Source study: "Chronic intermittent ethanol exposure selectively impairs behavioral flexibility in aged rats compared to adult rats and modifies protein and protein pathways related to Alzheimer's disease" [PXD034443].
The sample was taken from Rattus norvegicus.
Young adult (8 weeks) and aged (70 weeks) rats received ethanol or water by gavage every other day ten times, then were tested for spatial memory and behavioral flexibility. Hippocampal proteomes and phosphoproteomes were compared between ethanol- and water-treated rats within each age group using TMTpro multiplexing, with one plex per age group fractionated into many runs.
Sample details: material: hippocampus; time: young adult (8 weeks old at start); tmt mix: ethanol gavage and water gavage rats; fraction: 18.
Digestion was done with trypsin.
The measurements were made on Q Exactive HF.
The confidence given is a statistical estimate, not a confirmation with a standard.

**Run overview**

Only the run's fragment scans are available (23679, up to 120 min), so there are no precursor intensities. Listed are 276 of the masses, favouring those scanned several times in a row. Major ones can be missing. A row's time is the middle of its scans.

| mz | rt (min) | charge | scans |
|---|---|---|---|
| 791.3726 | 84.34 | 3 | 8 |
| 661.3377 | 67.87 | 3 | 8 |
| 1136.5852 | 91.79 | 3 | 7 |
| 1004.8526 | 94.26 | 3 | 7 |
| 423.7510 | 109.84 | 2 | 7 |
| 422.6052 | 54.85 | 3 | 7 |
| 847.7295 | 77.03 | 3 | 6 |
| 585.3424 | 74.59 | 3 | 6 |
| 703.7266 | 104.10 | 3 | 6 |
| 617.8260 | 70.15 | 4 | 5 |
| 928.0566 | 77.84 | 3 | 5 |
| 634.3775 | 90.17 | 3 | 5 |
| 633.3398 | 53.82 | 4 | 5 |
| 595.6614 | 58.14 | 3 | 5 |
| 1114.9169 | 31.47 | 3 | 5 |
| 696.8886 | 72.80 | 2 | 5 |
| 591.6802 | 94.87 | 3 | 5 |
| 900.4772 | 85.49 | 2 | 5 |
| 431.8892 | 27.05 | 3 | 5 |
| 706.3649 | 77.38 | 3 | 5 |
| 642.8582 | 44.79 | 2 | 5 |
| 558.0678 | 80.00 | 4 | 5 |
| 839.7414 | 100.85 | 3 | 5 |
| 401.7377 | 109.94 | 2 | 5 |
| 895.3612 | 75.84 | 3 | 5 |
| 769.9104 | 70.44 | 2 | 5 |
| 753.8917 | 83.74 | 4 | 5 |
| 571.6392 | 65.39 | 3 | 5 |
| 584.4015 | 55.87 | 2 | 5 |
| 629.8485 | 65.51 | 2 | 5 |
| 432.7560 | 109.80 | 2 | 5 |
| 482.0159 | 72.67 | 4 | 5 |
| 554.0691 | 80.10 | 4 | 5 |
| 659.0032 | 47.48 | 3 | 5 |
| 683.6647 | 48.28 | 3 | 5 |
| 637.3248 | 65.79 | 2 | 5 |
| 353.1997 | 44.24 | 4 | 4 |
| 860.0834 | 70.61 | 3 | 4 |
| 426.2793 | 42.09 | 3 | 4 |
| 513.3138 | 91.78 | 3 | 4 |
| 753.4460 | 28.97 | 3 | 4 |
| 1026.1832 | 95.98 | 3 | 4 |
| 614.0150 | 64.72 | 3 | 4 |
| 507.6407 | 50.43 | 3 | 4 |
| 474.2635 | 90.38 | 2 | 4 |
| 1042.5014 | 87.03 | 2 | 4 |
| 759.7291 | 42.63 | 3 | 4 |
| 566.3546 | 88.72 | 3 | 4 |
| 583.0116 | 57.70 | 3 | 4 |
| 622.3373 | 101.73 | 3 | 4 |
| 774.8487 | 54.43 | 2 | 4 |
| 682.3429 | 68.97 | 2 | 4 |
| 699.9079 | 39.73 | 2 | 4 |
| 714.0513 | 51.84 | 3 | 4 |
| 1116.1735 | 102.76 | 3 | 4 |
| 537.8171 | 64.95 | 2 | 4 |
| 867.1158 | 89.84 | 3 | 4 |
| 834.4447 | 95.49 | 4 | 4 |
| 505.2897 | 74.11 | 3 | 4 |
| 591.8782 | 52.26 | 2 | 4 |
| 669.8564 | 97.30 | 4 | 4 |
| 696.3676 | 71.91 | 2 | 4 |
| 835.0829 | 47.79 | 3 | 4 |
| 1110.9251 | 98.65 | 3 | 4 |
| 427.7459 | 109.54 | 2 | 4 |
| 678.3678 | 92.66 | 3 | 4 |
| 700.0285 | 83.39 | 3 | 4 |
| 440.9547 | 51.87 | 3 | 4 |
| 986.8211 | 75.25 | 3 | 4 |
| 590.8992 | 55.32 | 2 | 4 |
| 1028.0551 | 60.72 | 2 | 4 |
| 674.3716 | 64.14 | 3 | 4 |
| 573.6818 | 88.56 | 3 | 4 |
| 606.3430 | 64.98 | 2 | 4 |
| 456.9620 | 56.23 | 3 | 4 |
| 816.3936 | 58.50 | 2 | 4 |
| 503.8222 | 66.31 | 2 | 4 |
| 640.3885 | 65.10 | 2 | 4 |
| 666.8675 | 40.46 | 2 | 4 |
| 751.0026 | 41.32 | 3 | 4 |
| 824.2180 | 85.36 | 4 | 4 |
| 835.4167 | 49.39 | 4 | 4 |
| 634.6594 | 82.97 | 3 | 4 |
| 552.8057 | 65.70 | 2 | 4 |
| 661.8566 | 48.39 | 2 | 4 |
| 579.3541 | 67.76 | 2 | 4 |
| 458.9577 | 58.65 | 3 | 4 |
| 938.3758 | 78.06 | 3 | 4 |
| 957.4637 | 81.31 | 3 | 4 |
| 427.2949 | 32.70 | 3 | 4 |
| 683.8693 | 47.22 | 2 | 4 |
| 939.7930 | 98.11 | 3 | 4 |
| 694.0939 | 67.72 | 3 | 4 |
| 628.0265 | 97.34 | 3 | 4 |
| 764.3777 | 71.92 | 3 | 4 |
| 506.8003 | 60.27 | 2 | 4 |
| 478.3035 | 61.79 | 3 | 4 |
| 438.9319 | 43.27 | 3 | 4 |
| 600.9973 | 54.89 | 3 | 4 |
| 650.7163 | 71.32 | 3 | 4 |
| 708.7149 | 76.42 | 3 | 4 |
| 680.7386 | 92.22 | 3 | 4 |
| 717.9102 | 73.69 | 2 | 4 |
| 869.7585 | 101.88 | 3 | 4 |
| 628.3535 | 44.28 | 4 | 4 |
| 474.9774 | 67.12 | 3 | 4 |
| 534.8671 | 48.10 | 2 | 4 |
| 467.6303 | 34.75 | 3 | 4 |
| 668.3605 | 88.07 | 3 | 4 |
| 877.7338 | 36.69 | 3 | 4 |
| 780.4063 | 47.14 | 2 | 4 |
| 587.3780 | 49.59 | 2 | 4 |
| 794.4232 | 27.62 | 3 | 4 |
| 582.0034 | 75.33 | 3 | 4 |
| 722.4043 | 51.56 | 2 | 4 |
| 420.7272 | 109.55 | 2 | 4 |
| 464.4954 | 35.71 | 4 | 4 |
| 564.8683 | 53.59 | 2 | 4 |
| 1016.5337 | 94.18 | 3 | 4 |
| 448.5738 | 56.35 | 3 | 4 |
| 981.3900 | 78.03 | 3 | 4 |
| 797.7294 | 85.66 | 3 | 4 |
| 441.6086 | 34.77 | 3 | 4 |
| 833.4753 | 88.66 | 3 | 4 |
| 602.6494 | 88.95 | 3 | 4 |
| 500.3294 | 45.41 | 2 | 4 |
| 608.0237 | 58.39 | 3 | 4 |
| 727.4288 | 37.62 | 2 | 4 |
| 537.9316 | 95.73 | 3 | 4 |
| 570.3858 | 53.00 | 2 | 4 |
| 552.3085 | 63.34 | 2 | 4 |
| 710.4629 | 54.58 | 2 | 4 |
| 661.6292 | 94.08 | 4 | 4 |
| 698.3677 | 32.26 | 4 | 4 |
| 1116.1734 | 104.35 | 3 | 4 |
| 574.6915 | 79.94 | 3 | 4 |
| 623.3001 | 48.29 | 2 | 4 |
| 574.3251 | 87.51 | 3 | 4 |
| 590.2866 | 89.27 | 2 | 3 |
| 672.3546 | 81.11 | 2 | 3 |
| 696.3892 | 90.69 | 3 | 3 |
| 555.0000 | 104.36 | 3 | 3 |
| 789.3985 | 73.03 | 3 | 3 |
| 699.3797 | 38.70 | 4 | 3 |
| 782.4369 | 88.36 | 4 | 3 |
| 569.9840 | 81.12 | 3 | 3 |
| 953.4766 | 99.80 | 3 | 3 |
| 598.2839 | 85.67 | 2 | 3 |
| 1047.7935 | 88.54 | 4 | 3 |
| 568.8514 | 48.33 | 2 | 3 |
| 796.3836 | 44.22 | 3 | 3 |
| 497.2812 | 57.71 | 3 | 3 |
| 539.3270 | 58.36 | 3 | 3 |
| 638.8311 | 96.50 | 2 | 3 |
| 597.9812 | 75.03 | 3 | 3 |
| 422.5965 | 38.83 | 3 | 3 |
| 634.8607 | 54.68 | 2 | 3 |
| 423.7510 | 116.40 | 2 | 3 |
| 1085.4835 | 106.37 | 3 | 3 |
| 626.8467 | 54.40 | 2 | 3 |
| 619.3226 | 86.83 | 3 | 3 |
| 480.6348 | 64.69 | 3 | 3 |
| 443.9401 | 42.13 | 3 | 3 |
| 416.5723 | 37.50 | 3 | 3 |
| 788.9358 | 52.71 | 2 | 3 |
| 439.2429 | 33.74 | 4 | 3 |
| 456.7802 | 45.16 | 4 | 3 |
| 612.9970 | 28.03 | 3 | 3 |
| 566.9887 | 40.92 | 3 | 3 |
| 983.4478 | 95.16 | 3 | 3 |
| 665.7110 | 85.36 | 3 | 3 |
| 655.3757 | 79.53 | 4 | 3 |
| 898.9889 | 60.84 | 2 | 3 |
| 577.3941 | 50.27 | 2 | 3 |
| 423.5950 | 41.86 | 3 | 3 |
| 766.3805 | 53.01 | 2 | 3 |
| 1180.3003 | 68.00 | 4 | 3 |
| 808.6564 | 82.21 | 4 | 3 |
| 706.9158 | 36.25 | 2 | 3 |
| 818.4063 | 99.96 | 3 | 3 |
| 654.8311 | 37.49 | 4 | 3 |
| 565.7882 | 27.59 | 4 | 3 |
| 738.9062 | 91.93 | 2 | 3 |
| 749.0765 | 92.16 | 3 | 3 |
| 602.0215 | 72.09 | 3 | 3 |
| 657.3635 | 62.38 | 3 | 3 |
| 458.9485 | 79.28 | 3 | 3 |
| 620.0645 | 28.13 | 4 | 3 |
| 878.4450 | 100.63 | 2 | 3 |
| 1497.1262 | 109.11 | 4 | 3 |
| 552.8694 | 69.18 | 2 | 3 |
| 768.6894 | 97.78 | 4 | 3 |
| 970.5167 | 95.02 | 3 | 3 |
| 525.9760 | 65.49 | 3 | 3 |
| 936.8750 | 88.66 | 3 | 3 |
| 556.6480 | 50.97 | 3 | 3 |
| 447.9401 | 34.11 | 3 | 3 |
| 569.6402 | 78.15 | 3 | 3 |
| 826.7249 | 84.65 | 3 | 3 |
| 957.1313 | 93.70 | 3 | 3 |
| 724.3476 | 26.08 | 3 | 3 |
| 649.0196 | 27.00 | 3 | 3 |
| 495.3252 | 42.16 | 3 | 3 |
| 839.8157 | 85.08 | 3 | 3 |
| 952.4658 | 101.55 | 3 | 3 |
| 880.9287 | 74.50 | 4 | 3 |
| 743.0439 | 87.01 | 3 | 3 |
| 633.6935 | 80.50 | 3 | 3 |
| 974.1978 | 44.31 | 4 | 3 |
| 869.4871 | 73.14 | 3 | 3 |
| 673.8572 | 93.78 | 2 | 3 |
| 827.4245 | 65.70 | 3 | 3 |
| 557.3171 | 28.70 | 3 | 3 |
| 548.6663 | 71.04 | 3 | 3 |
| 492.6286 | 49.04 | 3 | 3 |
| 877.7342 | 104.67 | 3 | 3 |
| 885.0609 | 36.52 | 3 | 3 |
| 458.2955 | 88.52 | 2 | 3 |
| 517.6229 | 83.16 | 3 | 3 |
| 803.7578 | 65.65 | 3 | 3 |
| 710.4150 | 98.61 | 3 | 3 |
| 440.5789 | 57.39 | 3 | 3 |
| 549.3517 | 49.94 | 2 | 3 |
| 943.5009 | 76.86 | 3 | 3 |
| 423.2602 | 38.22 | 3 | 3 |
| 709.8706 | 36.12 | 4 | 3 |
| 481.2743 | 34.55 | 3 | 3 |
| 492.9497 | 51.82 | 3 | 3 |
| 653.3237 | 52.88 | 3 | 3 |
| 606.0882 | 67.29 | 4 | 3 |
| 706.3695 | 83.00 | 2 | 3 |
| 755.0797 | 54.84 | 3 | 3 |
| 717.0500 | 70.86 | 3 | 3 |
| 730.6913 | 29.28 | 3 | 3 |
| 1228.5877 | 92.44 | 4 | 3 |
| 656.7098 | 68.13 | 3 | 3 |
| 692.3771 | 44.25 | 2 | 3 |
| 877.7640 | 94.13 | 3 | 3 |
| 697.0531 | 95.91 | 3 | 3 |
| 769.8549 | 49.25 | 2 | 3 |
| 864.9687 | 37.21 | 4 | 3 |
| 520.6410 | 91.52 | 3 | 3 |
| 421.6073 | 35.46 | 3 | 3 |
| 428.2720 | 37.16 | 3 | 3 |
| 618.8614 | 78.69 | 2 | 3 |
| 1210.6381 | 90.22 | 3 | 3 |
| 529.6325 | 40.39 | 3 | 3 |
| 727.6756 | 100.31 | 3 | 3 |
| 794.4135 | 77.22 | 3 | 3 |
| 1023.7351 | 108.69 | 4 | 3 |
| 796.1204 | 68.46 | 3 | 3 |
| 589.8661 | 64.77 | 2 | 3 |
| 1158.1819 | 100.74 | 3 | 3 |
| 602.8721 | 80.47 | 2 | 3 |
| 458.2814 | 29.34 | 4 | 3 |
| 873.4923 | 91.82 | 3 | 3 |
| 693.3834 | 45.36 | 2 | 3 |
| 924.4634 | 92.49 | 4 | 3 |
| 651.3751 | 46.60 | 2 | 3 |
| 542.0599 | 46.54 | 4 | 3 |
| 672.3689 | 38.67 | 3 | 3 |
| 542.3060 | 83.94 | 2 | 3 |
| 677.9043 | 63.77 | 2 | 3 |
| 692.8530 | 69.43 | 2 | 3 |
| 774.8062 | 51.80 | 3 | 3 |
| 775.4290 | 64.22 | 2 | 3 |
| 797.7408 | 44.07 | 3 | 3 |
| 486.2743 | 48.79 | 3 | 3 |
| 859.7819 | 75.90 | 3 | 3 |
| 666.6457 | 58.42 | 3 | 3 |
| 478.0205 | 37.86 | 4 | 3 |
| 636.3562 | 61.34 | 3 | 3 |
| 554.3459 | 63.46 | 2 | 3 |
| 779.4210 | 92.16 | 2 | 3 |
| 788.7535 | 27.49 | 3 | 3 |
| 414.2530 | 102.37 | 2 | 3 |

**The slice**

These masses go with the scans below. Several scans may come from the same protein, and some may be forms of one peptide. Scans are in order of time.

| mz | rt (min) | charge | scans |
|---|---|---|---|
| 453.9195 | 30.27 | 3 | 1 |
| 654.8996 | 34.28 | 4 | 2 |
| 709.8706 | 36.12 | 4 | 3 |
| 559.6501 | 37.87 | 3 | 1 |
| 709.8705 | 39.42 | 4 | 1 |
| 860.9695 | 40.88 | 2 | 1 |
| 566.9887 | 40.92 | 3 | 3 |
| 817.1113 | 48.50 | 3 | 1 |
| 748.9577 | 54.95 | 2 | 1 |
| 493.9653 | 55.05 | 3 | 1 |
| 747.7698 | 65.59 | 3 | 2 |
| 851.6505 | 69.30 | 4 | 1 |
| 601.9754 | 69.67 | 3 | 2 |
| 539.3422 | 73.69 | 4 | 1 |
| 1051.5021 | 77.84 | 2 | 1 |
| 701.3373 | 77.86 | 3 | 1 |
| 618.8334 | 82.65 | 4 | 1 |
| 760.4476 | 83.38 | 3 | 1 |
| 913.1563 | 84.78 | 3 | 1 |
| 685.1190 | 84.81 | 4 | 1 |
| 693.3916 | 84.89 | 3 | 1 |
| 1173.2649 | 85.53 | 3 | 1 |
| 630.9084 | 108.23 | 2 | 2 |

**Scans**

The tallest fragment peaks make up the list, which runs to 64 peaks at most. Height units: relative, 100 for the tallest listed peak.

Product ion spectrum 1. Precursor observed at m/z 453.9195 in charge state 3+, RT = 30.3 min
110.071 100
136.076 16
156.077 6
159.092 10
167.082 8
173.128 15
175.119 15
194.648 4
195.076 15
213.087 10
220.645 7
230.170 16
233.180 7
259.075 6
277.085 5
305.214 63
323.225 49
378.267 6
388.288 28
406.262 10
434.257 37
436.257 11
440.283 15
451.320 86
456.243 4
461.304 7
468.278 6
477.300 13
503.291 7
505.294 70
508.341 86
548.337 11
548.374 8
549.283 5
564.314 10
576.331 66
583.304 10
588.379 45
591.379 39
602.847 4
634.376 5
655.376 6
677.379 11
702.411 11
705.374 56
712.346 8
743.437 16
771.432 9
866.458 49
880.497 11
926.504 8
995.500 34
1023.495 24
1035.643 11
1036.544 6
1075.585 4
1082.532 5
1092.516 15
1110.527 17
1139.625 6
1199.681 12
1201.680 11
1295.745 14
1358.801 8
Candidates, best first:
#1 [TMTpro]-EAAEM[Oxidation]GK[TMTpro]: high
Interpreted peaks: 451.320 (y1 +K[TMTpro]), 508.341 (y2 +G), 655.376 (y3 +M[Oxidation]), 434.257 (b1 +[TMTpro]-E), 505.294 (b2 +A), 576.331 (b3 +A), 705.374 (b4 +E), 591.379 (y3-CH4SO), 406.262 (a1), 477.300 (a2), 548.337 (a3), 677.379 (a4), 305.214 (cleaved tag)

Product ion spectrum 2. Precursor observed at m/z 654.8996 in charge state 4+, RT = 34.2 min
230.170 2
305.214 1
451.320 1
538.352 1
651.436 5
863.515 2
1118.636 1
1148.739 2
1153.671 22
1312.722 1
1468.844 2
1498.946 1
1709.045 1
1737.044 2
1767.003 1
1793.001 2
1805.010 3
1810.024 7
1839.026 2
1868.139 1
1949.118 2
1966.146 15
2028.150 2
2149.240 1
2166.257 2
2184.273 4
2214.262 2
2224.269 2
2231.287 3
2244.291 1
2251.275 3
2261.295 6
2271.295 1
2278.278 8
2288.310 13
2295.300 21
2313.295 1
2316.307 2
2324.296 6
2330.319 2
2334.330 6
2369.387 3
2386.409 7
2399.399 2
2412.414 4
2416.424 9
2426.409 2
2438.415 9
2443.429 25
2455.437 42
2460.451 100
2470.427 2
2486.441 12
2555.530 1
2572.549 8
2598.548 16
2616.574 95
Candidates, best first:
#1 [TMTpro]-K[TMTpro]GPTRPPRPGTPDLSK[TMTpro]: fairly high
Interpreted peaks: 451.320 (y1 +K[TMTpro]), 538.352 (y2 +S), 651.436 (y3 +L), 863.515 (y5 +PD), 1118.636 (y8 +PGT), 1468.844 (y11 +PPR), 1148.739 (b5), 1498.946 (b8 +PPR), 1966.146 (b13), 2166.257 (b15 +LS), 1737.044 (b11-NH3), 1949.118 (b13-NH3), 2149.240 (b15-NH3), 2616.574 (precursor), 305.214 (cleaved tag)

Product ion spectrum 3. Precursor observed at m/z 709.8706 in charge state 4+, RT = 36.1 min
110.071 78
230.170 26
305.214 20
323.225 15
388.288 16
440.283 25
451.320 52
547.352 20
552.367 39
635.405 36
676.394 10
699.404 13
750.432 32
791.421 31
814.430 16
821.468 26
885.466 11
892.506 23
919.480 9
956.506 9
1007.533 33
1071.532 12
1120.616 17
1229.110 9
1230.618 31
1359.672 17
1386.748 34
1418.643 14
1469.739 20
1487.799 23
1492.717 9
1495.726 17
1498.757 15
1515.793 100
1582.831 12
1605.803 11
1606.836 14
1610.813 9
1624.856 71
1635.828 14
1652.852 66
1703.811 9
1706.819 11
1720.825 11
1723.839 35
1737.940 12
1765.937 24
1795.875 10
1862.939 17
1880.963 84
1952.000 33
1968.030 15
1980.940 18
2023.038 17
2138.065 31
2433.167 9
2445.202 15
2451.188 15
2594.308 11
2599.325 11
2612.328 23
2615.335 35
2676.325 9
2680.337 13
Candidates, best first:
#1 [TMTpro]-NK[TMTpro]EDQYEHLDAADM[Oxidation]TK[TMTpro]: high
Interpreted peaks: 451.320 (y1 +K[TMTpro]), 552.367 (y2 +T), 699.404 (y3 +M[Oxidation]), 814.430 (y4 +D), 885.466 (y5 +A), 956.506 (y6 +A), 1071.532 (y7 +D), 1386.748 (b6), 1515.793 (b7 +E), 1652.852 (b8 +H), 1765.937 (b9 +L), 1880.963 (b10 +D), 1952.000 (b11 +A), 2023.038 (b12 +A), 2138.065 (b13 +D), 635.405 (y3-CH4SO), 750.432 (y4-CH4SO), 821.468 (y5-CH4SO), 892.506 (y6-CH4SO), 1007.533 (y7-CH4SO), 1120.616 (y8-CH4SO), 1723.839 (y12-H2O), 1498.757 (b7-NH3), 1635.828 (b8-NH3), 1862.939 (b10-H2O), 1487.799 (a7), 1624.856 (a8), 1737.940 (a9), 110.071 (imm. H), 305.214 (cleaved tag)

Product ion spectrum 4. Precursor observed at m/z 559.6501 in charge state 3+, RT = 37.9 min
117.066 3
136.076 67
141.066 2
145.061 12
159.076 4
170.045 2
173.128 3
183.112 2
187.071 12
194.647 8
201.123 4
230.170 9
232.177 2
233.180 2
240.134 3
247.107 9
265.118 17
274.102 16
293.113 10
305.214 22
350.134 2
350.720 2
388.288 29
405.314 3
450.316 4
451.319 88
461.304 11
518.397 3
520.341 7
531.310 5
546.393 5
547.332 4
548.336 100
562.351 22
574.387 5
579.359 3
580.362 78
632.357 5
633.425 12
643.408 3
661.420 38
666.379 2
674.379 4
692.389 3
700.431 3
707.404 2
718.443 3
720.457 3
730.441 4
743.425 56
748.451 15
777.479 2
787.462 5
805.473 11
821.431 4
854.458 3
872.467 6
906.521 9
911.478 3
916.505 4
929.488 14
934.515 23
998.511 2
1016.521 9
Candidates, best first:
#1 DK[TMTpro]LSGEYEK[TMTpro]: high
Interpreted peaks: 451.319 (y1 +K[TMTpro]), 580.362 (y2 +E), 743.425 (y3 +Y), 872.467 (y4 +E), 929.488 (y5 +G), 1016.521 (y6 +S), 548.336 (b2 +DK[TMTpro]), 661.420 (b3 +L), 748.451 (b4 +S), 805.473 (b5 +G), 934.515 (b6 +E), 562.351 (y2-H2O), 854.458 (y4-H2O), 911.478 (y5-H2O), 998.511 (y6-H2O), 531.310 (b2-NH3), 643.408 (b3-H2O), 730.441 (b4-H2O), 787.462 (b5-H2O), 916.505 (b6-H2O), 520.341 (a2), 633.425 (a3), 720.457 (a4), 777.479 (a5), 906.521 (a6), 117.066 (SG-CO internal), 145.061 (SG internal), 159.076 (GE-CO internal), 173.128 (LS-CO internal), 183.112 (LS-H2O internal), 187.071 (GE internal), 201.123 (LS internal), 265.118 (EY-CO internal), 274.102 (SGE internal), 293.113 (EY internal), 350.134 (GEY internal), 518.397 (K[TMTpro]L-CO internal), 546.393 (K[TMTpro]L internal), 136.076 (imm. Y), 305.214 (cleaved tag)

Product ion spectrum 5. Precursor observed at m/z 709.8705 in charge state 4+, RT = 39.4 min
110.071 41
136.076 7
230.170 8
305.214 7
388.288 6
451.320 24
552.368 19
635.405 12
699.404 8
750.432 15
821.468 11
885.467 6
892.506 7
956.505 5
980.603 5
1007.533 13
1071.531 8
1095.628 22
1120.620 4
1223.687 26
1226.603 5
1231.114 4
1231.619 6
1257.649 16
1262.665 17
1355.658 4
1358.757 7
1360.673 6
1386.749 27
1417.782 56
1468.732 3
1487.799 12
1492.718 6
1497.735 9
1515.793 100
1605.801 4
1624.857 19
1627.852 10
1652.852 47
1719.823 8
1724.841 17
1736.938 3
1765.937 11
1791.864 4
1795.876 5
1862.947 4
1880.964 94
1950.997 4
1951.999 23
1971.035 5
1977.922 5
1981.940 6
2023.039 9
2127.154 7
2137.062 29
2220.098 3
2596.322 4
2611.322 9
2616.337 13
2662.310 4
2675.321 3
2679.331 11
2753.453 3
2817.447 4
Same precursor as scan 3, but 3 min later. The peaks in common include scan 3's b11, b12, y1, y2, y3, y5, y6 and y7.
Candidates, best first:
#1 [TMTpro]-NK[TMTpro]EDQYEHLDAADM[Oxidation]TK[TMTpro]: high
Interpreted peaks: 451.320 (y1 +K[TMTpro]), 552.368 (y2 +T), 699.404 (y3 +M[Oxidation]), 885.467 (y5 +AD), 956.505 (y6 +A), 1071.531 (y7 +D), 980.603 (b3 +[TMTpro]-NK[TMTpro]E), 1095.628 (b4 +D), 1223.687 (b5 +Q), 1386.749 (b6 +Y), 1515.793 (b7 +E), 1652.852 (b8 +H), 1765.937 (b9 +L), 1880.964 (b10 +D), 1951.999 (b11 +A), 2023.039 (b12 +A), 635.405 (y3-CH4SO), 750.432 (y4-CH4SO), 821.468 (y5-CH4SO), 892.506 (y6-CH4SO), 1007.533 (y7-CH4SO), 1120.620 (y8-CH4SO), 1862.947 (b10-H2O), 1358.757 (a6), 1487.799 (a7), 1624.857 (a8), 110.071 (imm. H), 136.076 (imm. Y), 305.214 (cleaved tag)

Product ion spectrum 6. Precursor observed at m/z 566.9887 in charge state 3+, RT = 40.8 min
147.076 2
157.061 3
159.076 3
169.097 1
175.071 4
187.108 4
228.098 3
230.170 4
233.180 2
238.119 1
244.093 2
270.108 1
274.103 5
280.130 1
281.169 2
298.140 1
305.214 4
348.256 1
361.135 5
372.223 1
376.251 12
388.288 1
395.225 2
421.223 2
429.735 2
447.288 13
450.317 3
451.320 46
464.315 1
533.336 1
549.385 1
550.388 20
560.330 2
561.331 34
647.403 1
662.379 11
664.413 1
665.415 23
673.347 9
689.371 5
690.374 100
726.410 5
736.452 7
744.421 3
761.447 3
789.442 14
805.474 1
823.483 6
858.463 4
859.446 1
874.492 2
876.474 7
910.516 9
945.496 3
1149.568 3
Candidates, best first:
#1 [TMTpro]-AANEVSSADVK[TMTpro]: high
Interpreted peaks: 451.320 (y1 +K[TMTpro]), 550.388 (y2 +V), 665.415 (y3 +D), 736.452 (y4 +A), 823.483 (y5 +S), 910.516 (y6 +S), 376.251 (b1 +[TMTpro]-A), 447.288 (b2 +A), 561.331 (b3 +N), 690.374 (b4 +E), 789.442 (b5 +V), 876.474 (b6 +S), 1149.568 (b9 +SAD), 647.403 (y3-H2O), 805.474 (y5-H2O), 673.347 (b4-NH3), 858.463 (b6-H2O), 859.446 (b6-NH3), 945.496 (b7-H2O), 348.256 (a1), 533.336 (a3), 662.379 (a4), 761.447 (a5), 147.076 (SS-CO internal), 157.061 (SS-H2O internal), 159.076 (SA internal), 169.097 (VS-H2O internal), 175.071 (SS internal), 187.108 (VS internal), 244.093 (NE internal), 274.103 (SAD internal), 361.135 (SSAD internal), 305.214 (cleaved tag)

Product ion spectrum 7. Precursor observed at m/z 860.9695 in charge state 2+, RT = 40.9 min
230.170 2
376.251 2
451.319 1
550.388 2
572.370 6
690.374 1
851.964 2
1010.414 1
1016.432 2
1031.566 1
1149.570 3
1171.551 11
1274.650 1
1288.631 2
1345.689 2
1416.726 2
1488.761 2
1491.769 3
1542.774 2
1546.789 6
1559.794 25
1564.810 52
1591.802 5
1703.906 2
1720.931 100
Candidates, best first: no confident match

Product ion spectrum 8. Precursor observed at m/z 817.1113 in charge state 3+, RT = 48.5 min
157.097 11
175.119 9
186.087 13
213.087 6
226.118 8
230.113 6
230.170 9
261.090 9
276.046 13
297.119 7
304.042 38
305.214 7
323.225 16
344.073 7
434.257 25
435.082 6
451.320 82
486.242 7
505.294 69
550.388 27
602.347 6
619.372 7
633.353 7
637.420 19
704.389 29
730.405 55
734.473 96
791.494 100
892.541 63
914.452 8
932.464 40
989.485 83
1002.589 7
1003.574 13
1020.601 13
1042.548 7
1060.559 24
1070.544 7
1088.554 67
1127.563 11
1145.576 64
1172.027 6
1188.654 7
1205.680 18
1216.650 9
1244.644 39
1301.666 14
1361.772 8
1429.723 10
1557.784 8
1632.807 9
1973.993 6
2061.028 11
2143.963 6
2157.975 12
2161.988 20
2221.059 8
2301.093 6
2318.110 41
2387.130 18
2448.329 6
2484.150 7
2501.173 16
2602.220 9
Candidates, best first:
#1 [TMTpro]-EAPQSDGVGVGQQTGPSVK[TMTpro]: high
Interpreted peaks: 451.320 (y1 +K[TMTpro]), 550.388 (y2 +V), 637.420 (y3 +S), 734.473 (y4 +P), 791.494 (y5 +G), 892.541 (y6 +T), 1020.601 (y7 +Q), 1205.680 (y9 +GQ), 1361.772 (y11 +GV), 434.257 (b1 +[TMTpro]-E), 505.294 (b2 +A), 602.347 (b3 +P), 730.405 (b4 +Q), 932.464 (b6 +SD), 989.485 (b7 +G), 1088.554 (b8 +V), 1145.576 (b9 +G), 1244.644 (b10 +V), 1301.666 (b11 +G), 1429.723 (b12 +Q), 1557.784 (b13 +Q), 1002.589 (y7-H2O), 1003.574 (y7-NH3), 1188.654 (y9-NH3), 914.452 (b6-H2O), 1070.544 (b8-H2O), 1127.563 (b9-H2O), 1060.559 (a8), 1216.650 (a10), 157.097 (GV internal), 186.087 (GQ internal), 226.118 (PQ internal), 230.113 (QT internal), 305.214 (cleaved tag)

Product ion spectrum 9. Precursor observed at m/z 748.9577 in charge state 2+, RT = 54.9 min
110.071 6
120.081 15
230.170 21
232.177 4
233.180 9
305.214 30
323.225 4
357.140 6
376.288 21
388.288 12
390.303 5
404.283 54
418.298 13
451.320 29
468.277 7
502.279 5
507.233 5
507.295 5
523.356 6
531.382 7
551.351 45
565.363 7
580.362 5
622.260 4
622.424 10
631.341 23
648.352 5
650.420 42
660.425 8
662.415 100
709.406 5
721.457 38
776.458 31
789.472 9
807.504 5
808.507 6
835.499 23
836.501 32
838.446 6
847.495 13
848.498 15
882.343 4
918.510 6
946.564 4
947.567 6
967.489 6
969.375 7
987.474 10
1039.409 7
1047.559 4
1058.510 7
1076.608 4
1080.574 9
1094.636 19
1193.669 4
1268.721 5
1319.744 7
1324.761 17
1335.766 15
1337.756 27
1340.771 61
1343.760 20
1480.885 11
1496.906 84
Candidates, best first:
#1 [TMTpro]-VFVANPNK[TMTpro]: high
Interpreted peaks: 451.320 (y1 +K[TMTpro]), 565.363 (y2 +N), 662.415 (y3 +P), 776.458 (y4 +N), 847.495 (y5 +A), 946.564 (y6 +V), 404.283 (b1 +[TMTpro]-V), 551.351 (b2 +F), 650.420 (b3 +V), 721.457 (b4 +A), 835.499 (b5 +N), 1076.608 (y7-NH3), 376.288 (a1), 523.356 (a2), 622.424 (a3), 807.504 (a5), 1496.906 (precursor), 120.081 (imm. F), 305.214 (cleaved tag)

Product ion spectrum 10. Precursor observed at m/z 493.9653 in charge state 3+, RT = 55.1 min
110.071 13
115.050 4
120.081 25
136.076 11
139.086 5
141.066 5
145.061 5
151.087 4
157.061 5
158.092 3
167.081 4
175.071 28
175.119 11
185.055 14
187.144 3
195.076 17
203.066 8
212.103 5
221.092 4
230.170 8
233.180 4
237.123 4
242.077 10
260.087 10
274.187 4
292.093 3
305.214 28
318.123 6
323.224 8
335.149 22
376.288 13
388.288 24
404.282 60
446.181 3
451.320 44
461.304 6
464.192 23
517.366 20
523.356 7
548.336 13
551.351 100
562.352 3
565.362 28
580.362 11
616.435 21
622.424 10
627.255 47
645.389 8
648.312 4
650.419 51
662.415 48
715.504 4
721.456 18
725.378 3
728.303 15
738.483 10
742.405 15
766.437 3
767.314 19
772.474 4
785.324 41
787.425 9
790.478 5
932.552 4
Compared with scan 9, the neutral mass is about 17.03 Da lighter. Recurring here: scan 9's b1, b2, b3, b4, y1, y2 and y3.
Candidates, best first:
#1 [TMTpro]-VFVAN[Ammonia-loss]PNK[TMTpro]: medium
Interpreted peaks: 451.320 (y1 +K[TMTpro]), 565.362 (y2 +N), 662.415 (y3 +P), 404.282 (b1 +[TMTpro]-V), 551.351 (b2 +F), 650.419 (b3 +V), 721.456 (b4 +A), 548.336 (y2-NH3), 645.389 (y3-NH3), 742.405 (y4-NH3), 376.288 (a1), 523.356 (a2), 622.424 (a3), 167.081 (N[Ammonia-loss]P-CO internal), 195.076 (N[Ammonia-loss]P internal), 212.103 (PN internal), 120.081 (imm. F), 305.214 (cleaved tag)

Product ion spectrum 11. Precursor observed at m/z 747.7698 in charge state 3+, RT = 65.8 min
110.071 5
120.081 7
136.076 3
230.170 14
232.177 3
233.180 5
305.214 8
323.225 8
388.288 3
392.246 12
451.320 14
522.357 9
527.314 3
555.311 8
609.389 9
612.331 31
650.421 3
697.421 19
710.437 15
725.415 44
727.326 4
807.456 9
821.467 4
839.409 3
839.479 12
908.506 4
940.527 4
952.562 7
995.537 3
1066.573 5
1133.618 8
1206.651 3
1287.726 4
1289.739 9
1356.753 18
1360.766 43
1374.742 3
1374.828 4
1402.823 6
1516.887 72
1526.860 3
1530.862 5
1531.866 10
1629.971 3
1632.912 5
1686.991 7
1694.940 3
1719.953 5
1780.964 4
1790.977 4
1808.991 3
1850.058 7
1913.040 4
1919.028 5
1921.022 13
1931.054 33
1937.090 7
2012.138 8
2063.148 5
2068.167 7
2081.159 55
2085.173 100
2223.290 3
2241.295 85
Candidates, best first: unknown

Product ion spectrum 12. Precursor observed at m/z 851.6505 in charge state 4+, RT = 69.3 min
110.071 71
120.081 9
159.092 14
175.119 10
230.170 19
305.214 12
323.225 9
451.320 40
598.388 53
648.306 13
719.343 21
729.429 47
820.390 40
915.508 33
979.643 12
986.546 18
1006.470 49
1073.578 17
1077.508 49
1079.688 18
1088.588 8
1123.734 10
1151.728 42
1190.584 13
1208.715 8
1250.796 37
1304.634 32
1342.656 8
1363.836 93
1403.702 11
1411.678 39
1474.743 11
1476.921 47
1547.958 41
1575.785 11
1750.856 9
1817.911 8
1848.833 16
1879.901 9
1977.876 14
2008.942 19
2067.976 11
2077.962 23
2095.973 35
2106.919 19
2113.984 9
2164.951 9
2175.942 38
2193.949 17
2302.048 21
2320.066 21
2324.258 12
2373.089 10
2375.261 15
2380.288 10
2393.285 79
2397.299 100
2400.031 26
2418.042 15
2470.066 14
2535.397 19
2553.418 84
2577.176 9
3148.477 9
Candidates, best first:
#1 [TMTpro]-SQFSESESRS[Phospho]PLEEESHSAWMFK[TMTpro]: very low
#2 [TMTpro]-S[Phospho]QFSESESRSPLEEESHSAWMFK[TMTpro]: very low
#3 [TMTpro]-SQFS[Phospho]ESESRSPLEEESHSAWMFK[TMTpro]: very low
#4 [TMTpro]-SQFSES[Phospho]ESRSPLEEESHSAWMFK[TMTpro]: very low
Localization is not certain.
Interpreted peaks, taking the likeliest candidate: 451.320 (y1 +K[TMTpro]), 598.388 (y2 +F), 729.429 (y3 +M), 915.508 (y4 +W), 986.546 (y5 +A), 1073.578 (y6 +S), 1342.656 (b9), 1848.833 (b13), 1977.876 (b14 +E), 2106.919 (b15 +E), 2193.949 (b16 +S), 2418.042 (b18 +HS), 1411.678 (b10-H3PO4), 1750.856 (b13-H3PO4), 1879.901 (b14-H3PO4), 2008.942 (b15-H3PO4), 2095.973 (b16-H3PO4), 2175.942 (b16-H2O), 2320.066 (b18-H3PO4), 2400.031 (b18-H2O), 2577.176 (b20-H3PO4), 110.071 (imm. H), 120.081 (imm. F), 159.092 (imm. W), 305.214 (cleaved tag)

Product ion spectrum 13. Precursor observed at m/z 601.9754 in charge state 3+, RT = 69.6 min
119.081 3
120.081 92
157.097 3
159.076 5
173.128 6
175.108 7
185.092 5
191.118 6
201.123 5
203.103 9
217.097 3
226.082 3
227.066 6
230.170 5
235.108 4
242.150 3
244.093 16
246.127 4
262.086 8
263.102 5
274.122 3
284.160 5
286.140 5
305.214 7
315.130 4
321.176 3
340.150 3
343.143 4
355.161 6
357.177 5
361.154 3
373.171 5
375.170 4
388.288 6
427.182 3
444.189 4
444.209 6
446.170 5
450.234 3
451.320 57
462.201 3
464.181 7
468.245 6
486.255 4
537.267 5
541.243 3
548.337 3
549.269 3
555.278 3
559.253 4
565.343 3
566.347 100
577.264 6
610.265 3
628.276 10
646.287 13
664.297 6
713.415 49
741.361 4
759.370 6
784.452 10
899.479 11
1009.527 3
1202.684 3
Candidates, best first:
#1 TTTC[Carbamidomethyl]ISLQDAFDK[TMTpro]: high
Interpreted peaks: 451.320 (y1 +K[TMTpro]), 566.347 (y2 +D), 713.415 (y3 +F), 784.452 (y4 +A), 899.479 (y5 +D), 203.103 (b2 +TT), 464.181 (b4 +TC[Carbamidomethyl]), 577.264 (b5 +I), 664.297 (b6 +S), 548.337 (y2-H2O), 1009.527 (y6-H2O), 185.092 (b2-H2O), 286.140 (b3-H2O), 446.170 (b4-H2O), 559.253 (b5-H2O), 646.287 (b6-H2O), 759.370 (b7-H2O), 175.108 (a2), 549.269 (a5), 173.128 (IS-CO internal), 201.123 (IS internal), 235.108 (FD-CO internal), 242.150 (LQ internal), 244.093 (QD internal), 246.127 (C[Carbamidomethyl]I-CO internal), 262.086 (TC[Carbamidomethyl] internal), 263.102 (FD internal), 274.122 (C[Carbamidomethyl]I internal), 315.130 (QDA internal), 343.143 (C[Carbamidomethyl]IS-H2O internal), 357.177 (LQD internal), 361.154 (C[Carbamidomethyl]IS internal), 375.170 (TC[Carbamidomethyl]I internal), 444.209 (SLQD internal), 462.201 (TC[Carbamidomethyl]IS internal), 120.081 (imm. F), 305.214 (cleaved tag)

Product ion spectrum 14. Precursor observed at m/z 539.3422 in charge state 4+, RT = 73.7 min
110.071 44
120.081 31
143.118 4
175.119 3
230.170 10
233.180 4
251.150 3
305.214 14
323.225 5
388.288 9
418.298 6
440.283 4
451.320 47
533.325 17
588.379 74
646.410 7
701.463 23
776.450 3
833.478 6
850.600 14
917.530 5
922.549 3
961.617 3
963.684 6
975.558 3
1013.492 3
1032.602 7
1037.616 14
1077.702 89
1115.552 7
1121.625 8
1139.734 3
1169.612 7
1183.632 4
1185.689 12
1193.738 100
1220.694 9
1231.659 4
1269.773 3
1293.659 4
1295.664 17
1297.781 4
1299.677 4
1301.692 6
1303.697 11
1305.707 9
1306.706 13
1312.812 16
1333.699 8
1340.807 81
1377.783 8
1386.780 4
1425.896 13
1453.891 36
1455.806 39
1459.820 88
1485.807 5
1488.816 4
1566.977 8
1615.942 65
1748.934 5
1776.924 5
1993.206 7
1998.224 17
Candidates, best first:
#1 [TMTpro]-LK[TMTpro]IDDFILHK[TMTpro]: high
Interpreted peaks: 451.320 (y1 +K[TMTpro]), 588.379 (y2 +H), 701.463 (y3 +L), 961.617 (y5 +FI), 418.298 (b1 +[TMTpro]-L), 850.600 (b2 +K[TMTpro]), 963.684 (b3 +I), 1193.738 (b5 +DD), 1340.807 (b6 +F), 1453.891 (b7 +I), 1566.977 (b8 +L), 1312.812 (a6), 1425.896 (a7), 251.150 (LH internal), 776.450 (K[TMTpro]IDD internal), 110.071 (imm. H), 120.081 (imm. F), 305.214 (cleaved tag)

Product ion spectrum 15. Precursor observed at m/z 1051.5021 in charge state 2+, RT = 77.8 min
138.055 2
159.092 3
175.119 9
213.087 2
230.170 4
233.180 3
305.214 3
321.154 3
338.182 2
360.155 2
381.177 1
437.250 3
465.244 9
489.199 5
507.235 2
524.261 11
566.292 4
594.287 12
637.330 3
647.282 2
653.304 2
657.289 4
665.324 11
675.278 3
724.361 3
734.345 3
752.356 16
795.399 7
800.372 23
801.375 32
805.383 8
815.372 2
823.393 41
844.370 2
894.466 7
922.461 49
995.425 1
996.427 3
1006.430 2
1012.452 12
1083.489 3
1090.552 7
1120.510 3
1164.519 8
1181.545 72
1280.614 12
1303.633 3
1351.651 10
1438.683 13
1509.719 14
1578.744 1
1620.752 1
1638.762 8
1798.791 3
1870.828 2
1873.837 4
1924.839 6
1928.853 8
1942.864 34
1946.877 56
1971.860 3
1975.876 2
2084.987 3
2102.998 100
Candidates, best first:
#1 [TMTpro]-C[Carbamidomethyl]EASAVPAPDFEWYR: high
Interpreted peaks: 175.119 (y1 +R), 338.182 (y2 +Y), 524.261 (y3 +W), 653.304 (y4 +E), 800.372 (y5 +F), 1012.452 (y7 +PD), 1083.489 (y8 +A), 465.244 (b1 +[TMTpro]-C[Carbamidomethyl]), 594.287 (b2 +E), 665.324 (b3 +A), 752.356 (b4 +S), 823.393 (b5 +A), 922.461 (b6 +V), 1090.552 (b8 +PA), 1578.744 (b12), 321.154 (y2-NH3), 507.235 (y3-NH3), 995.425 (y7-NH3), 734.345 (b4-H2O), 805.383 (b5-H2O), 437.250 (a1), 566.292 (a2), 637.330 (a3), 724.361 (a4), 795.399 (a5), 894.466 (a6), 360.155 (PDF internal), 381.177 (PAPD internal), 489.199 (PDFE internal), 657.289 (PAPDFE internal), 675.278 (PDFEW internal), 159.092 (imm. W), 305.214 (cleaved tag)

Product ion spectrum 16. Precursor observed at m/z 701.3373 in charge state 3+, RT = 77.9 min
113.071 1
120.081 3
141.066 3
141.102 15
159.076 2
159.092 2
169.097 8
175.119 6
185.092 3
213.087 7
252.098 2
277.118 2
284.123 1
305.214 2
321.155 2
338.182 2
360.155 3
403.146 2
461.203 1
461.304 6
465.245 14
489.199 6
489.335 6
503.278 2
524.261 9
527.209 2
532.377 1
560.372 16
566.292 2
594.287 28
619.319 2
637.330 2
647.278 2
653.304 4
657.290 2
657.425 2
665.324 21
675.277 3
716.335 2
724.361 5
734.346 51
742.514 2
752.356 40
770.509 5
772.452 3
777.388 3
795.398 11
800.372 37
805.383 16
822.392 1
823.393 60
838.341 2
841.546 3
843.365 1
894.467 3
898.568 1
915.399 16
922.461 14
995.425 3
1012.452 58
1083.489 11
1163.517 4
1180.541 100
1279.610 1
The same neutral mass as scan 15, in a different charge state and at about the same time. Shared peaks include scan 15's b6, y1, y2, y3, y4, y5, y7 and y8.
Candidates, best first:
#1 [TMTpro]-C[Carbamidomethyl]EASAVPAPDFEWYR: high
Interpreted peaks: 175.119 (y1 +R), 338.182 (y2 +Y), 524.261 (y3 +W), 653.304 (y4 +E), 800.372 (y5 +F), 915.399 (y6 +D), 1012.452 (y7 +P), 1083.489 (y8 +A), 1180.541 (y9 +P), 1279.610 (y10 +V), 465.245 (b1 +[TMTpro]-C[Carbamidomethyl]), 594.287 (b2 +E), 665.324 (b3 +A), 752.356 (b4 +S), 823.393 (b5 +A), 922.461 (b6 +V), 321.155 (y2-NH3), 995.425 (y7-NH3), 1163.517 (y9-NH3), 734.346 (b4-H2O), 805.383 (b5-H2O), 566.292 (a2), 637.330 (a3), 724.361 (a4), 795.398 (a5), 894.467 (a6), 141.066 (AS-H2O internal), 141.102 (PA-CO internal), 159.076 (AS internal), 169.097 (PA internal), 185.092 (PD-CO internal), 213.087 (PD internal), 277.118 (FE internal), 284.123 (APD internal), 360.155 (PDF internal), 489.199 (PDFE internal), 657.290 (PAPDFE internal), 675.277 (PDFEW internal), 838.341 (PDFEWY internal), 120.081 (imm. F), 159.092 (imm. W), 305.214 (cleaved tag)

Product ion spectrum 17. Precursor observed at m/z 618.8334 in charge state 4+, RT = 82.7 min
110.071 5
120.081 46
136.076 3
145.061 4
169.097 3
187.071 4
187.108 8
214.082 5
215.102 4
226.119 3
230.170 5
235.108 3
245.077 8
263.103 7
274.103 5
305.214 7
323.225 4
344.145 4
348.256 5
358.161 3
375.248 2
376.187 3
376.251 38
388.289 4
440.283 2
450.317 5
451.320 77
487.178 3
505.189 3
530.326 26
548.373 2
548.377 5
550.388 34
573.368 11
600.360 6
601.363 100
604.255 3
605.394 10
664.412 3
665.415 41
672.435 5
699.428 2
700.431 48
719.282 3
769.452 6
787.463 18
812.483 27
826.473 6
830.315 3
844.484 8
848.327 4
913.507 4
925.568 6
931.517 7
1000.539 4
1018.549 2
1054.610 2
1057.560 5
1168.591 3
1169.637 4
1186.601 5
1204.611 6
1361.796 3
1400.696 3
Candidates, best first:
#1 [TMTpro]-APGAVSGSSGEVDELFDVK[TMTpro]: high
Interpreted peaks: 451.320 (y1 +K[TMTpro]), 550.388 (y2 +V), 665.415 (y3 +D), 812.483 (y4 +F), 925.568 (y5 +L), 1054.610 (y6 +E), 1169.637 (y7 +D), 376.251 (b1 +[TMTpro]-A), 530.326 (b3 +PG), 601.363 (b4 +A), 700.431 (b5 +V), 787.463 (b6 +S), 844.484 (b7 +G), 931.517 (b8 +S), 1018.549 (b9 +S), 1204.611 (b11 +GE), 769.452 (b6-H2O), 826.473 (b7-H2O), 913.507 (b8-H2O), 1000.539 (b9-H2O), 1057.560 (b10-H2O), 1186.601 (b11-H2O), 1400.696 (b13-H2O), 348.256 (a1), 573.368 (a4), 672.435 (a5), 145.061 (SG internal), 169.097 (VS-H2O internal), 187.071 (GE internal), 187.108 (VS internal), 215.102 (VD internal), 226.119 (PGA internal), 235.108 (FD-CO internal), 245.077 (DE internal), 263.103 (FD internal), 274.103 (SGE internal), 344.145 (EVD internal), 358.161 (DEL internal), 376.187 (LFD internal), 120.081 (imm. F), 305.214 (cleaved tag)

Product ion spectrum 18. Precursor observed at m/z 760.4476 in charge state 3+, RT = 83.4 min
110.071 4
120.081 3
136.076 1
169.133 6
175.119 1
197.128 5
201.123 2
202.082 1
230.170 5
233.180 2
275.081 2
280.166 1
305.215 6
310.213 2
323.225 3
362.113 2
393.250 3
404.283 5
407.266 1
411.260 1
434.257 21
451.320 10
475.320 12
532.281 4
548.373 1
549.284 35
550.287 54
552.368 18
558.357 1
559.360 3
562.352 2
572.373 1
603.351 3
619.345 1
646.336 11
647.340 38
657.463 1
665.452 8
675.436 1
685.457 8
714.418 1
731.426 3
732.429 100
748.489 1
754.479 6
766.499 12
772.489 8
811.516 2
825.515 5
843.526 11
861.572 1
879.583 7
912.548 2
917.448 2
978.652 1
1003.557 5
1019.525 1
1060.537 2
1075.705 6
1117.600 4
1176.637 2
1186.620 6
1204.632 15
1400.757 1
Candidates, best first:
#1 [TMTpro]-VAPLSAC[Carbamidomethyl]NSPVLTLTK[TMTpro]: high
Interpreted peaks: 451.320 (y1 +K[TMTpro]), 552.368 (y2 +T), 665.452 (y3 +L), 766.499 (y4 +T), 879.583 (y5 +L), 978.652 (y6 +V), 1075.705 (y7 +P), 404.283 (b1 +[TMTpro]-V), 475.320 (b2 +A), 572.373 (b3 +P), 685.457 (b4 +L), 772.489 (b5 +S), 843.526 (b6 +A), 1003.557 (b7 +C[Carbamidomethyl]), 1117.600 (b8 +N), 1204.632 (b9 +S), 1400.757 (b11 +PV), 748.489 (y4-H2O), 861.572 (y5-H2O), 754.479 (b5-H2O), 825.515 (b6-H2O), 1186.620 (b9-H2O), 657.463 (a4), 1176.637 (a9), 310.213 (PVL internal), 362.113 (C[Carbamidomethyl]NS internal), 411.260 (PVLT internal), 305.215 (cleaved tag)

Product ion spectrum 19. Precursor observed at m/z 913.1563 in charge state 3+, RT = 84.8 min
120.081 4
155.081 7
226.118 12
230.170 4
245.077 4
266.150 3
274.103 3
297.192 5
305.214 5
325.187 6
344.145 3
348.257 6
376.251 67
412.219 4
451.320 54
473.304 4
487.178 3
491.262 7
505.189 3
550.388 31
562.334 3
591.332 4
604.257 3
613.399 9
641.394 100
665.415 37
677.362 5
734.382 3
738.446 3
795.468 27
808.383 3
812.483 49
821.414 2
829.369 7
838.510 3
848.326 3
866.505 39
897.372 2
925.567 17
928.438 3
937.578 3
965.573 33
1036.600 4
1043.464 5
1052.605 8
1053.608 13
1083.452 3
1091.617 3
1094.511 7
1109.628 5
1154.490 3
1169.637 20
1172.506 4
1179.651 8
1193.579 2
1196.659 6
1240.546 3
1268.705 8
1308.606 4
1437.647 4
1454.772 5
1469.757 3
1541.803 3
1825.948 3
Compared with scan 17, the neutral mass is about 265.14 Da heavier. Shared peaks include that scan's b1, y1, y2, y3, y4, y5 and y7. Moved by the same mass: scan 17's b3 to 795.468 (b6 here), b4 to 866.505 (b7 here), b5 to 965.573 (b8 here), b6 to 1052.605 (b9 here), b7 to 1109.628 (b10 here).
Candidates, best first:
#1 [TMTpro]-APPAPGAVSGSSGEVDELFDVK[TMTpro]: high
Interpreted peaks: 451.320 (y1 +K[TMTpro]), 550.388 (y2 +V), 665.415 (y3 +D), 812.483 (y4 +F), 925.567 (y5 +L), 1169.637 (y7 +DE), 1268.705 (y8 +V), 1454.772 (y10 +GE), 1541.803 (y11 +S), 376.251 (b1 +[TMTpro]-A), 473.304 (b2 +P), 641.394 (b4 +PA), 738.446 (b5 +P), 795.468 (b6 +G), 866.505 (b7 +A), 965.573 (b8 +V), 1052.605 (b9 +S), 1109.628 (b10 +G), 1196.659 (b11 +S), 1469.757 (b14 +SGE), 1036.600 (y6-H2O), 1091.617 (b10-H2O), 348.257 (a1), 613.399 (a4), 838.510 (a7), 937.578 (a8), 155.081 (PG internal), 226.118 (APG internal), 245.077 (DE internal), 266.150 (PPA internal), 274.103 (SGE internal), 325.187 (PGAV internal), 344.145 (EVD internal), 412.219 (PGAVS internal), 491.262 (PPAPGA internal), 120.081 (imm. F), 305.214 (cleaved tag)

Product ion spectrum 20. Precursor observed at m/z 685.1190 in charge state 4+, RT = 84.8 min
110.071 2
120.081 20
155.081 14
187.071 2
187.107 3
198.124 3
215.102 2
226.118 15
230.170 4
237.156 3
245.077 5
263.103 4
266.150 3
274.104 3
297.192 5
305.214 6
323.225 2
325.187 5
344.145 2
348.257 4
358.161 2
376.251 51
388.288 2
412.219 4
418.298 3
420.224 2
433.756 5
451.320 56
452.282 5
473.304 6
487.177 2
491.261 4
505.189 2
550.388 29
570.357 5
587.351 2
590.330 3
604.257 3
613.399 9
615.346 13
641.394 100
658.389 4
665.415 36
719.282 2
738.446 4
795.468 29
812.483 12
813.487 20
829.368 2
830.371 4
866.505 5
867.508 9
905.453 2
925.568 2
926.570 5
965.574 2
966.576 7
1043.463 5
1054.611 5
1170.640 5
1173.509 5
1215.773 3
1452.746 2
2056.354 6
The same neutral mass as scan 19, at another charge and at about the same time. Recurring here: scan 19's b6, b7, b8, y1, y2, y3, y4 and y5.
Candidates, best first:
#1 [TMTpro]-APPAPGAVSGSSGEVDELFDVK[TMTpro]: high
Interpreted peaks: 451.320 (y1 +K[TMTpro]), 550.388 (y2 +V), 665.415 (y3 +D), 812.483 (y4 +F), 925.568 (y5 +L), 1054.611 (y6 +E), 376.251 (b1 +[TMTpro]-A), 473.304 (b2 +P), 570.357 (b3 +P), 641.394 (b4 +A), 738.446 (b5 +P), 795.468 (b6 +G), 866.505 (b7 +A), 965.574 (b8 +V), 348.257 (a1), 613.399 (a4), 155.081 (PG internal), 187.071 (GE internal), 187.107 (VS internal), 215.102 (VD internal), 226.118 (APG internal), 245.077 (DE internal), 263.103 (FD internal), 266.150 (PPA internal), 274.104 (SGE internal), 325.187 (PGAV internal), 344.145 (EVD internal), 358.161 (DEL internal), 412.219 (PGAVS internal), 420.224 (PPAPG internal), 491.261 (PPAPGA internal), 120.081 (imm. F), 305.214 (cleaved tag)

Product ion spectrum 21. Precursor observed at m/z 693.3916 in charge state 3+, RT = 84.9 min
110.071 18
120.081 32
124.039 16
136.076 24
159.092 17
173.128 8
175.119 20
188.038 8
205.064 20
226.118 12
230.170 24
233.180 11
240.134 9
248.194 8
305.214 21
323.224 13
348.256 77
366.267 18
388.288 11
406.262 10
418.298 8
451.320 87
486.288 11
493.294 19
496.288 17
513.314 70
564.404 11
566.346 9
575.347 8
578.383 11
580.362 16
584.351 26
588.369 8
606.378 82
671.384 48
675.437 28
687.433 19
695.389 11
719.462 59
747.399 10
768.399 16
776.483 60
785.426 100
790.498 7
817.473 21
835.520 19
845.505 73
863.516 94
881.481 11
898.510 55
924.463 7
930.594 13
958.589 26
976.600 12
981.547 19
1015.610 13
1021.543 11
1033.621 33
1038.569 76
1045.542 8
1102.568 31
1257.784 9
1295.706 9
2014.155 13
Candidates, best first:
#1 [TMTpro]-TSLLGSIGM[Oxidation]LNSAPQLR: high
Interpreted peaks: 175.119 (y1 +R), 513.314 (y4 +PQL), 584.351 (y5 +A), 671.384 (y6 +S), 785.426 (y7 +N), 898.510 (y8 +L), 1045.542 (y9 +M[Oxidation]), 1102.568 (y10 +G), 406.262 (b1 +[TMTpro]-T), 493.294 (b2 +S), 606.378 (b3 +L), 719.462 (b4 +L), 776.483 (b5 +G), 863.516 (b6 +S), 976.600 (b7 +I), 1033.621 (b8 +G), 496.288 (y4-NH3), 768.399 (y7-NH3), 881.481 (y8-NH3), 981.547 (y9-CH4SO), 1038.569 (y10-CH4SO), 1295.706 (y13-CH4SO), 588.369 (b3-H2O), 845.505 (b6-H2O), 958.589 (b7-H2O), 1015.610 (b8-H2O), 578.383 (a3), 835.520 (a6), 205.064 (GM[Oxidation] internal), 226.118 (PQ internal), 305.214 (cleaved tag)

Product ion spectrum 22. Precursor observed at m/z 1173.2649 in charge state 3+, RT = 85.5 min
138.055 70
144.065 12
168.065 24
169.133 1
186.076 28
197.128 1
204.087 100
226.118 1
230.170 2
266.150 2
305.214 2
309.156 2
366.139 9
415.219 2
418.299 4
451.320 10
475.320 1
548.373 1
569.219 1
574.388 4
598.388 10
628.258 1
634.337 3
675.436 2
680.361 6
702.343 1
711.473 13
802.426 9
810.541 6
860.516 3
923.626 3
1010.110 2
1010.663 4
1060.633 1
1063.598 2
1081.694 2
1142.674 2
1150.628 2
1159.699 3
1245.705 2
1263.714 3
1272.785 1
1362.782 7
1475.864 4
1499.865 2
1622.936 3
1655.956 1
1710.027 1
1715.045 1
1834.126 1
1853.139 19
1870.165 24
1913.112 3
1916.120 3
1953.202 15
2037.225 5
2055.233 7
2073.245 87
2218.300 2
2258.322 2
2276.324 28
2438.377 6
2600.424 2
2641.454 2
Candidates, best first:
#1 [TMTpro]-LGVTNASLVLFK[TMTpro] carrying about 1648 Da of N-glycan of unsettled composition: fairly high
Interpreted peaks: 451.320 (y1 +K[TMTpro]), 598.388 (y2 +F), 711.473 (y3 +L), 810.541 (y4 +V), 923.626 (y5 +L), 1010.663 (y6 +S), 1081.694 (y7 +A), 418.299 (b1 +[TMTpro]-L), 475.320 (b2 +G), 574.388 (b3 +V), 675.436 (b4 +T), 860.516 (b6 +NA), 1060.633 (b8 +SL), 1159.699 (b9 +V), 1272.785 (b10 +L), 1142.674 (b9-NH3), 138.055 (HexNAc fragment oxonium), 144.065 (HexNAc fragment oxonium), 168.065 (HexNAc-2H2O oxonium), 186.076 (HexNAc-H2O oxonium), 204.087 (HexNAc oxonium), 366.139 (HexHexNAc oxonium), 1870.165 (Y0), 2073.245 (Y1), 2276.324 (Y2), 2438.377 (Y3), 2600.424 (Y4), 305.214 (cleaved tag)

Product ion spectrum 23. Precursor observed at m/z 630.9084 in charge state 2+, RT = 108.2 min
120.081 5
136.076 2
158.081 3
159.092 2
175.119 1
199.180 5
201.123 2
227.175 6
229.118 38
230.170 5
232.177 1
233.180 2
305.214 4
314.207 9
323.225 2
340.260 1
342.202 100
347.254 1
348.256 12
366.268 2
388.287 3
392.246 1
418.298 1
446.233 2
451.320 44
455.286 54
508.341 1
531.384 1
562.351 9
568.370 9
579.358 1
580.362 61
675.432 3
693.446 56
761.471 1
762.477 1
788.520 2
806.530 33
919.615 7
Candidates, best first:
#1 VIEILIEK[TMTpro]: fairly high
#2 VEIILIEK[TMTpro]: very low
The peaks leave doubt about the order of one residue pair.
Interpreted peaks, taking the likeliest candidate: 451.320 (y1 +K[TMTpro]), 580.362 (y2 +E), 693.446 (y3 +I), 806.530 (y4 +L), 919.615 (y5 +I), 342.202 (b3 +VIE), 455.286 (b4 +I), 568.370 (b5 +L), 562.351 (y2-H2O), 675.432 (y3-H2O), 788.520 (y4-H2O), 314.207 (a3), 199.180 (IL-CO internal), 227.175 (IL internal), 340.260 (ILI internal), 305.214 (cleaved tag)

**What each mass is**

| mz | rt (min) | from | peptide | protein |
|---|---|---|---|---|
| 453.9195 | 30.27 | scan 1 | [TMTpro]-EAAEM[Oxidation]GK[TMTpro] | Eef1a1 (or a close relative) |
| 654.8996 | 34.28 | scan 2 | [TMTpro]-K[TMTpro]GPTRPPRPGTPDLSK[TMTpro] | Wdr7 |
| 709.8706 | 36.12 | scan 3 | [TMTpro]-NK[TMTpro]EDQYEHLDAADM[Oxidation]TK[TMTpro] | Hspa4 |
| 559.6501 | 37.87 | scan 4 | DK[TMTpro]LSGEYEK[TMTpro] | Hspa4 |
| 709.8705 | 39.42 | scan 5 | [TMTpro]-NK[TMTpro]EDQYEHLDAADM[Oxidation]TK[TMTpro] | Hspa4 |
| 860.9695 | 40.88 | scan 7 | unknown | - |
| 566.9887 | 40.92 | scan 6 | [TMTpro]-AANEVSSADVK[TMTpro] | Lsamp |
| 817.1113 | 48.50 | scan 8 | [TMTpro]-EAPQSDGVGVGQQTGPSVK[TMTpro] | KIAA1671 homolog (A0A0G2JZ88) |
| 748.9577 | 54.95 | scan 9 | [TMTpro]-VFVANPNK[TMTpro] | Cab39 |
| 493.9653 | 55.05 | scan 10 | [TMTpro]-VFVAN[Ammonia-loss]PNK[TMTpro] (uncertain) | Cab39, if the peptide is right |
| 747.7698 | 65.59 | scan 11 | unknown | - |
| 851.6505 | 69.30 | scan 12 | [TMTpro]-SQFSESESRS[Phospho]PLEEESHSAWMFK[TMTpro] (only a guess) | KIAA1671 homolog (A0A0G2JZ88), if the peptide is right |
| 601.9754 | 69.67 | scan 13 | TTTC[Carbamidomethyl]ISLQDAFDK[TMTpro] | Wdr7 |
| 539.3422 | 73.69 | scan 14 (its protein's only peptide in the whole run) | [TMTpro]-LK[TMTpro]IDDFILHK[TMTpro] | Prkcq (rests on one peptide) |
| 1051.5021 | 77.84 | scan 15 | [TMTpro]-C[Carbamidomethyl]EASAVPAPDFEWYR | Lsamp |
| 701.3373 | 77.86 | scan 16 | [TMTpro]-C[Carbamidomethyl]EASAVPAPDFEWYR | Lsamp |
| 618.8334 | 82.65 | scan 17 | [TMTpro]-APGAVSGSSGEVDELFDVK[TMTpro] | Cope |
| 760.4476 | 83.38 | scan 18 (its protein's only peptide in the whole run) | [TMTpro]-VAPLSAC[Carbamidomethyl]NSPVLTLTK[TMTpro] | Slc35f3 (rests on one peptide) |
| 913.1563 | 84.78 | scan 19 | [TMTpro]-APPAPGAVSGSSGEVDELFDVK[TMTpro] | Cope |
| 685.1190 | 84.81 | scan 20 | [TMTpro]-APPAPGAVSGSSGEVDELFDVK[TMTpro] | Cope |
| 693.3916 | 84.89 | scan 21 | [TMTpro]-TSLLGSIGM[Oxidation]LNSAPQLR | Wdr7 |
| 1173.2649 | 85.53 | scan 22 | [TMTpro]-LGVTNASLVLFK[TMTpro] plus an N-glycan near 1648 Da; its composition is open | a variant or close relative of Lsamp |
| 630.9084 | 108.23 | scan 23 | VIEILIEK[TMTpro] | Wdr7 |

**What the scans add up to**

- Scans 2, 13, 21 and 23: 4 peptides of WD repeat-containing protein 7 (Wdr7, Q9ERH3). These scans cover residues 373-385, 916-931, 1307-1314 and 1424-1440 of its 1488 residues.
- Scans 3, 4 and 5: 2 peptides of Heat shock 70 kDa protein 4 (Hspa4, O88600). These scans cover residues 630-638 and 718-733 of its 840 residues.
- Scans 6, 15, 16 and 22: 3 peptides of Limbic system-associated membrane protein (Lsamp, Q62813) or of its close relatives.
- Scans 17, 19 and 20: 2 peptides of Coatomer subunit epsilon (Cope, A6KA59). These scans cover residues 2-23 of its 340 residues.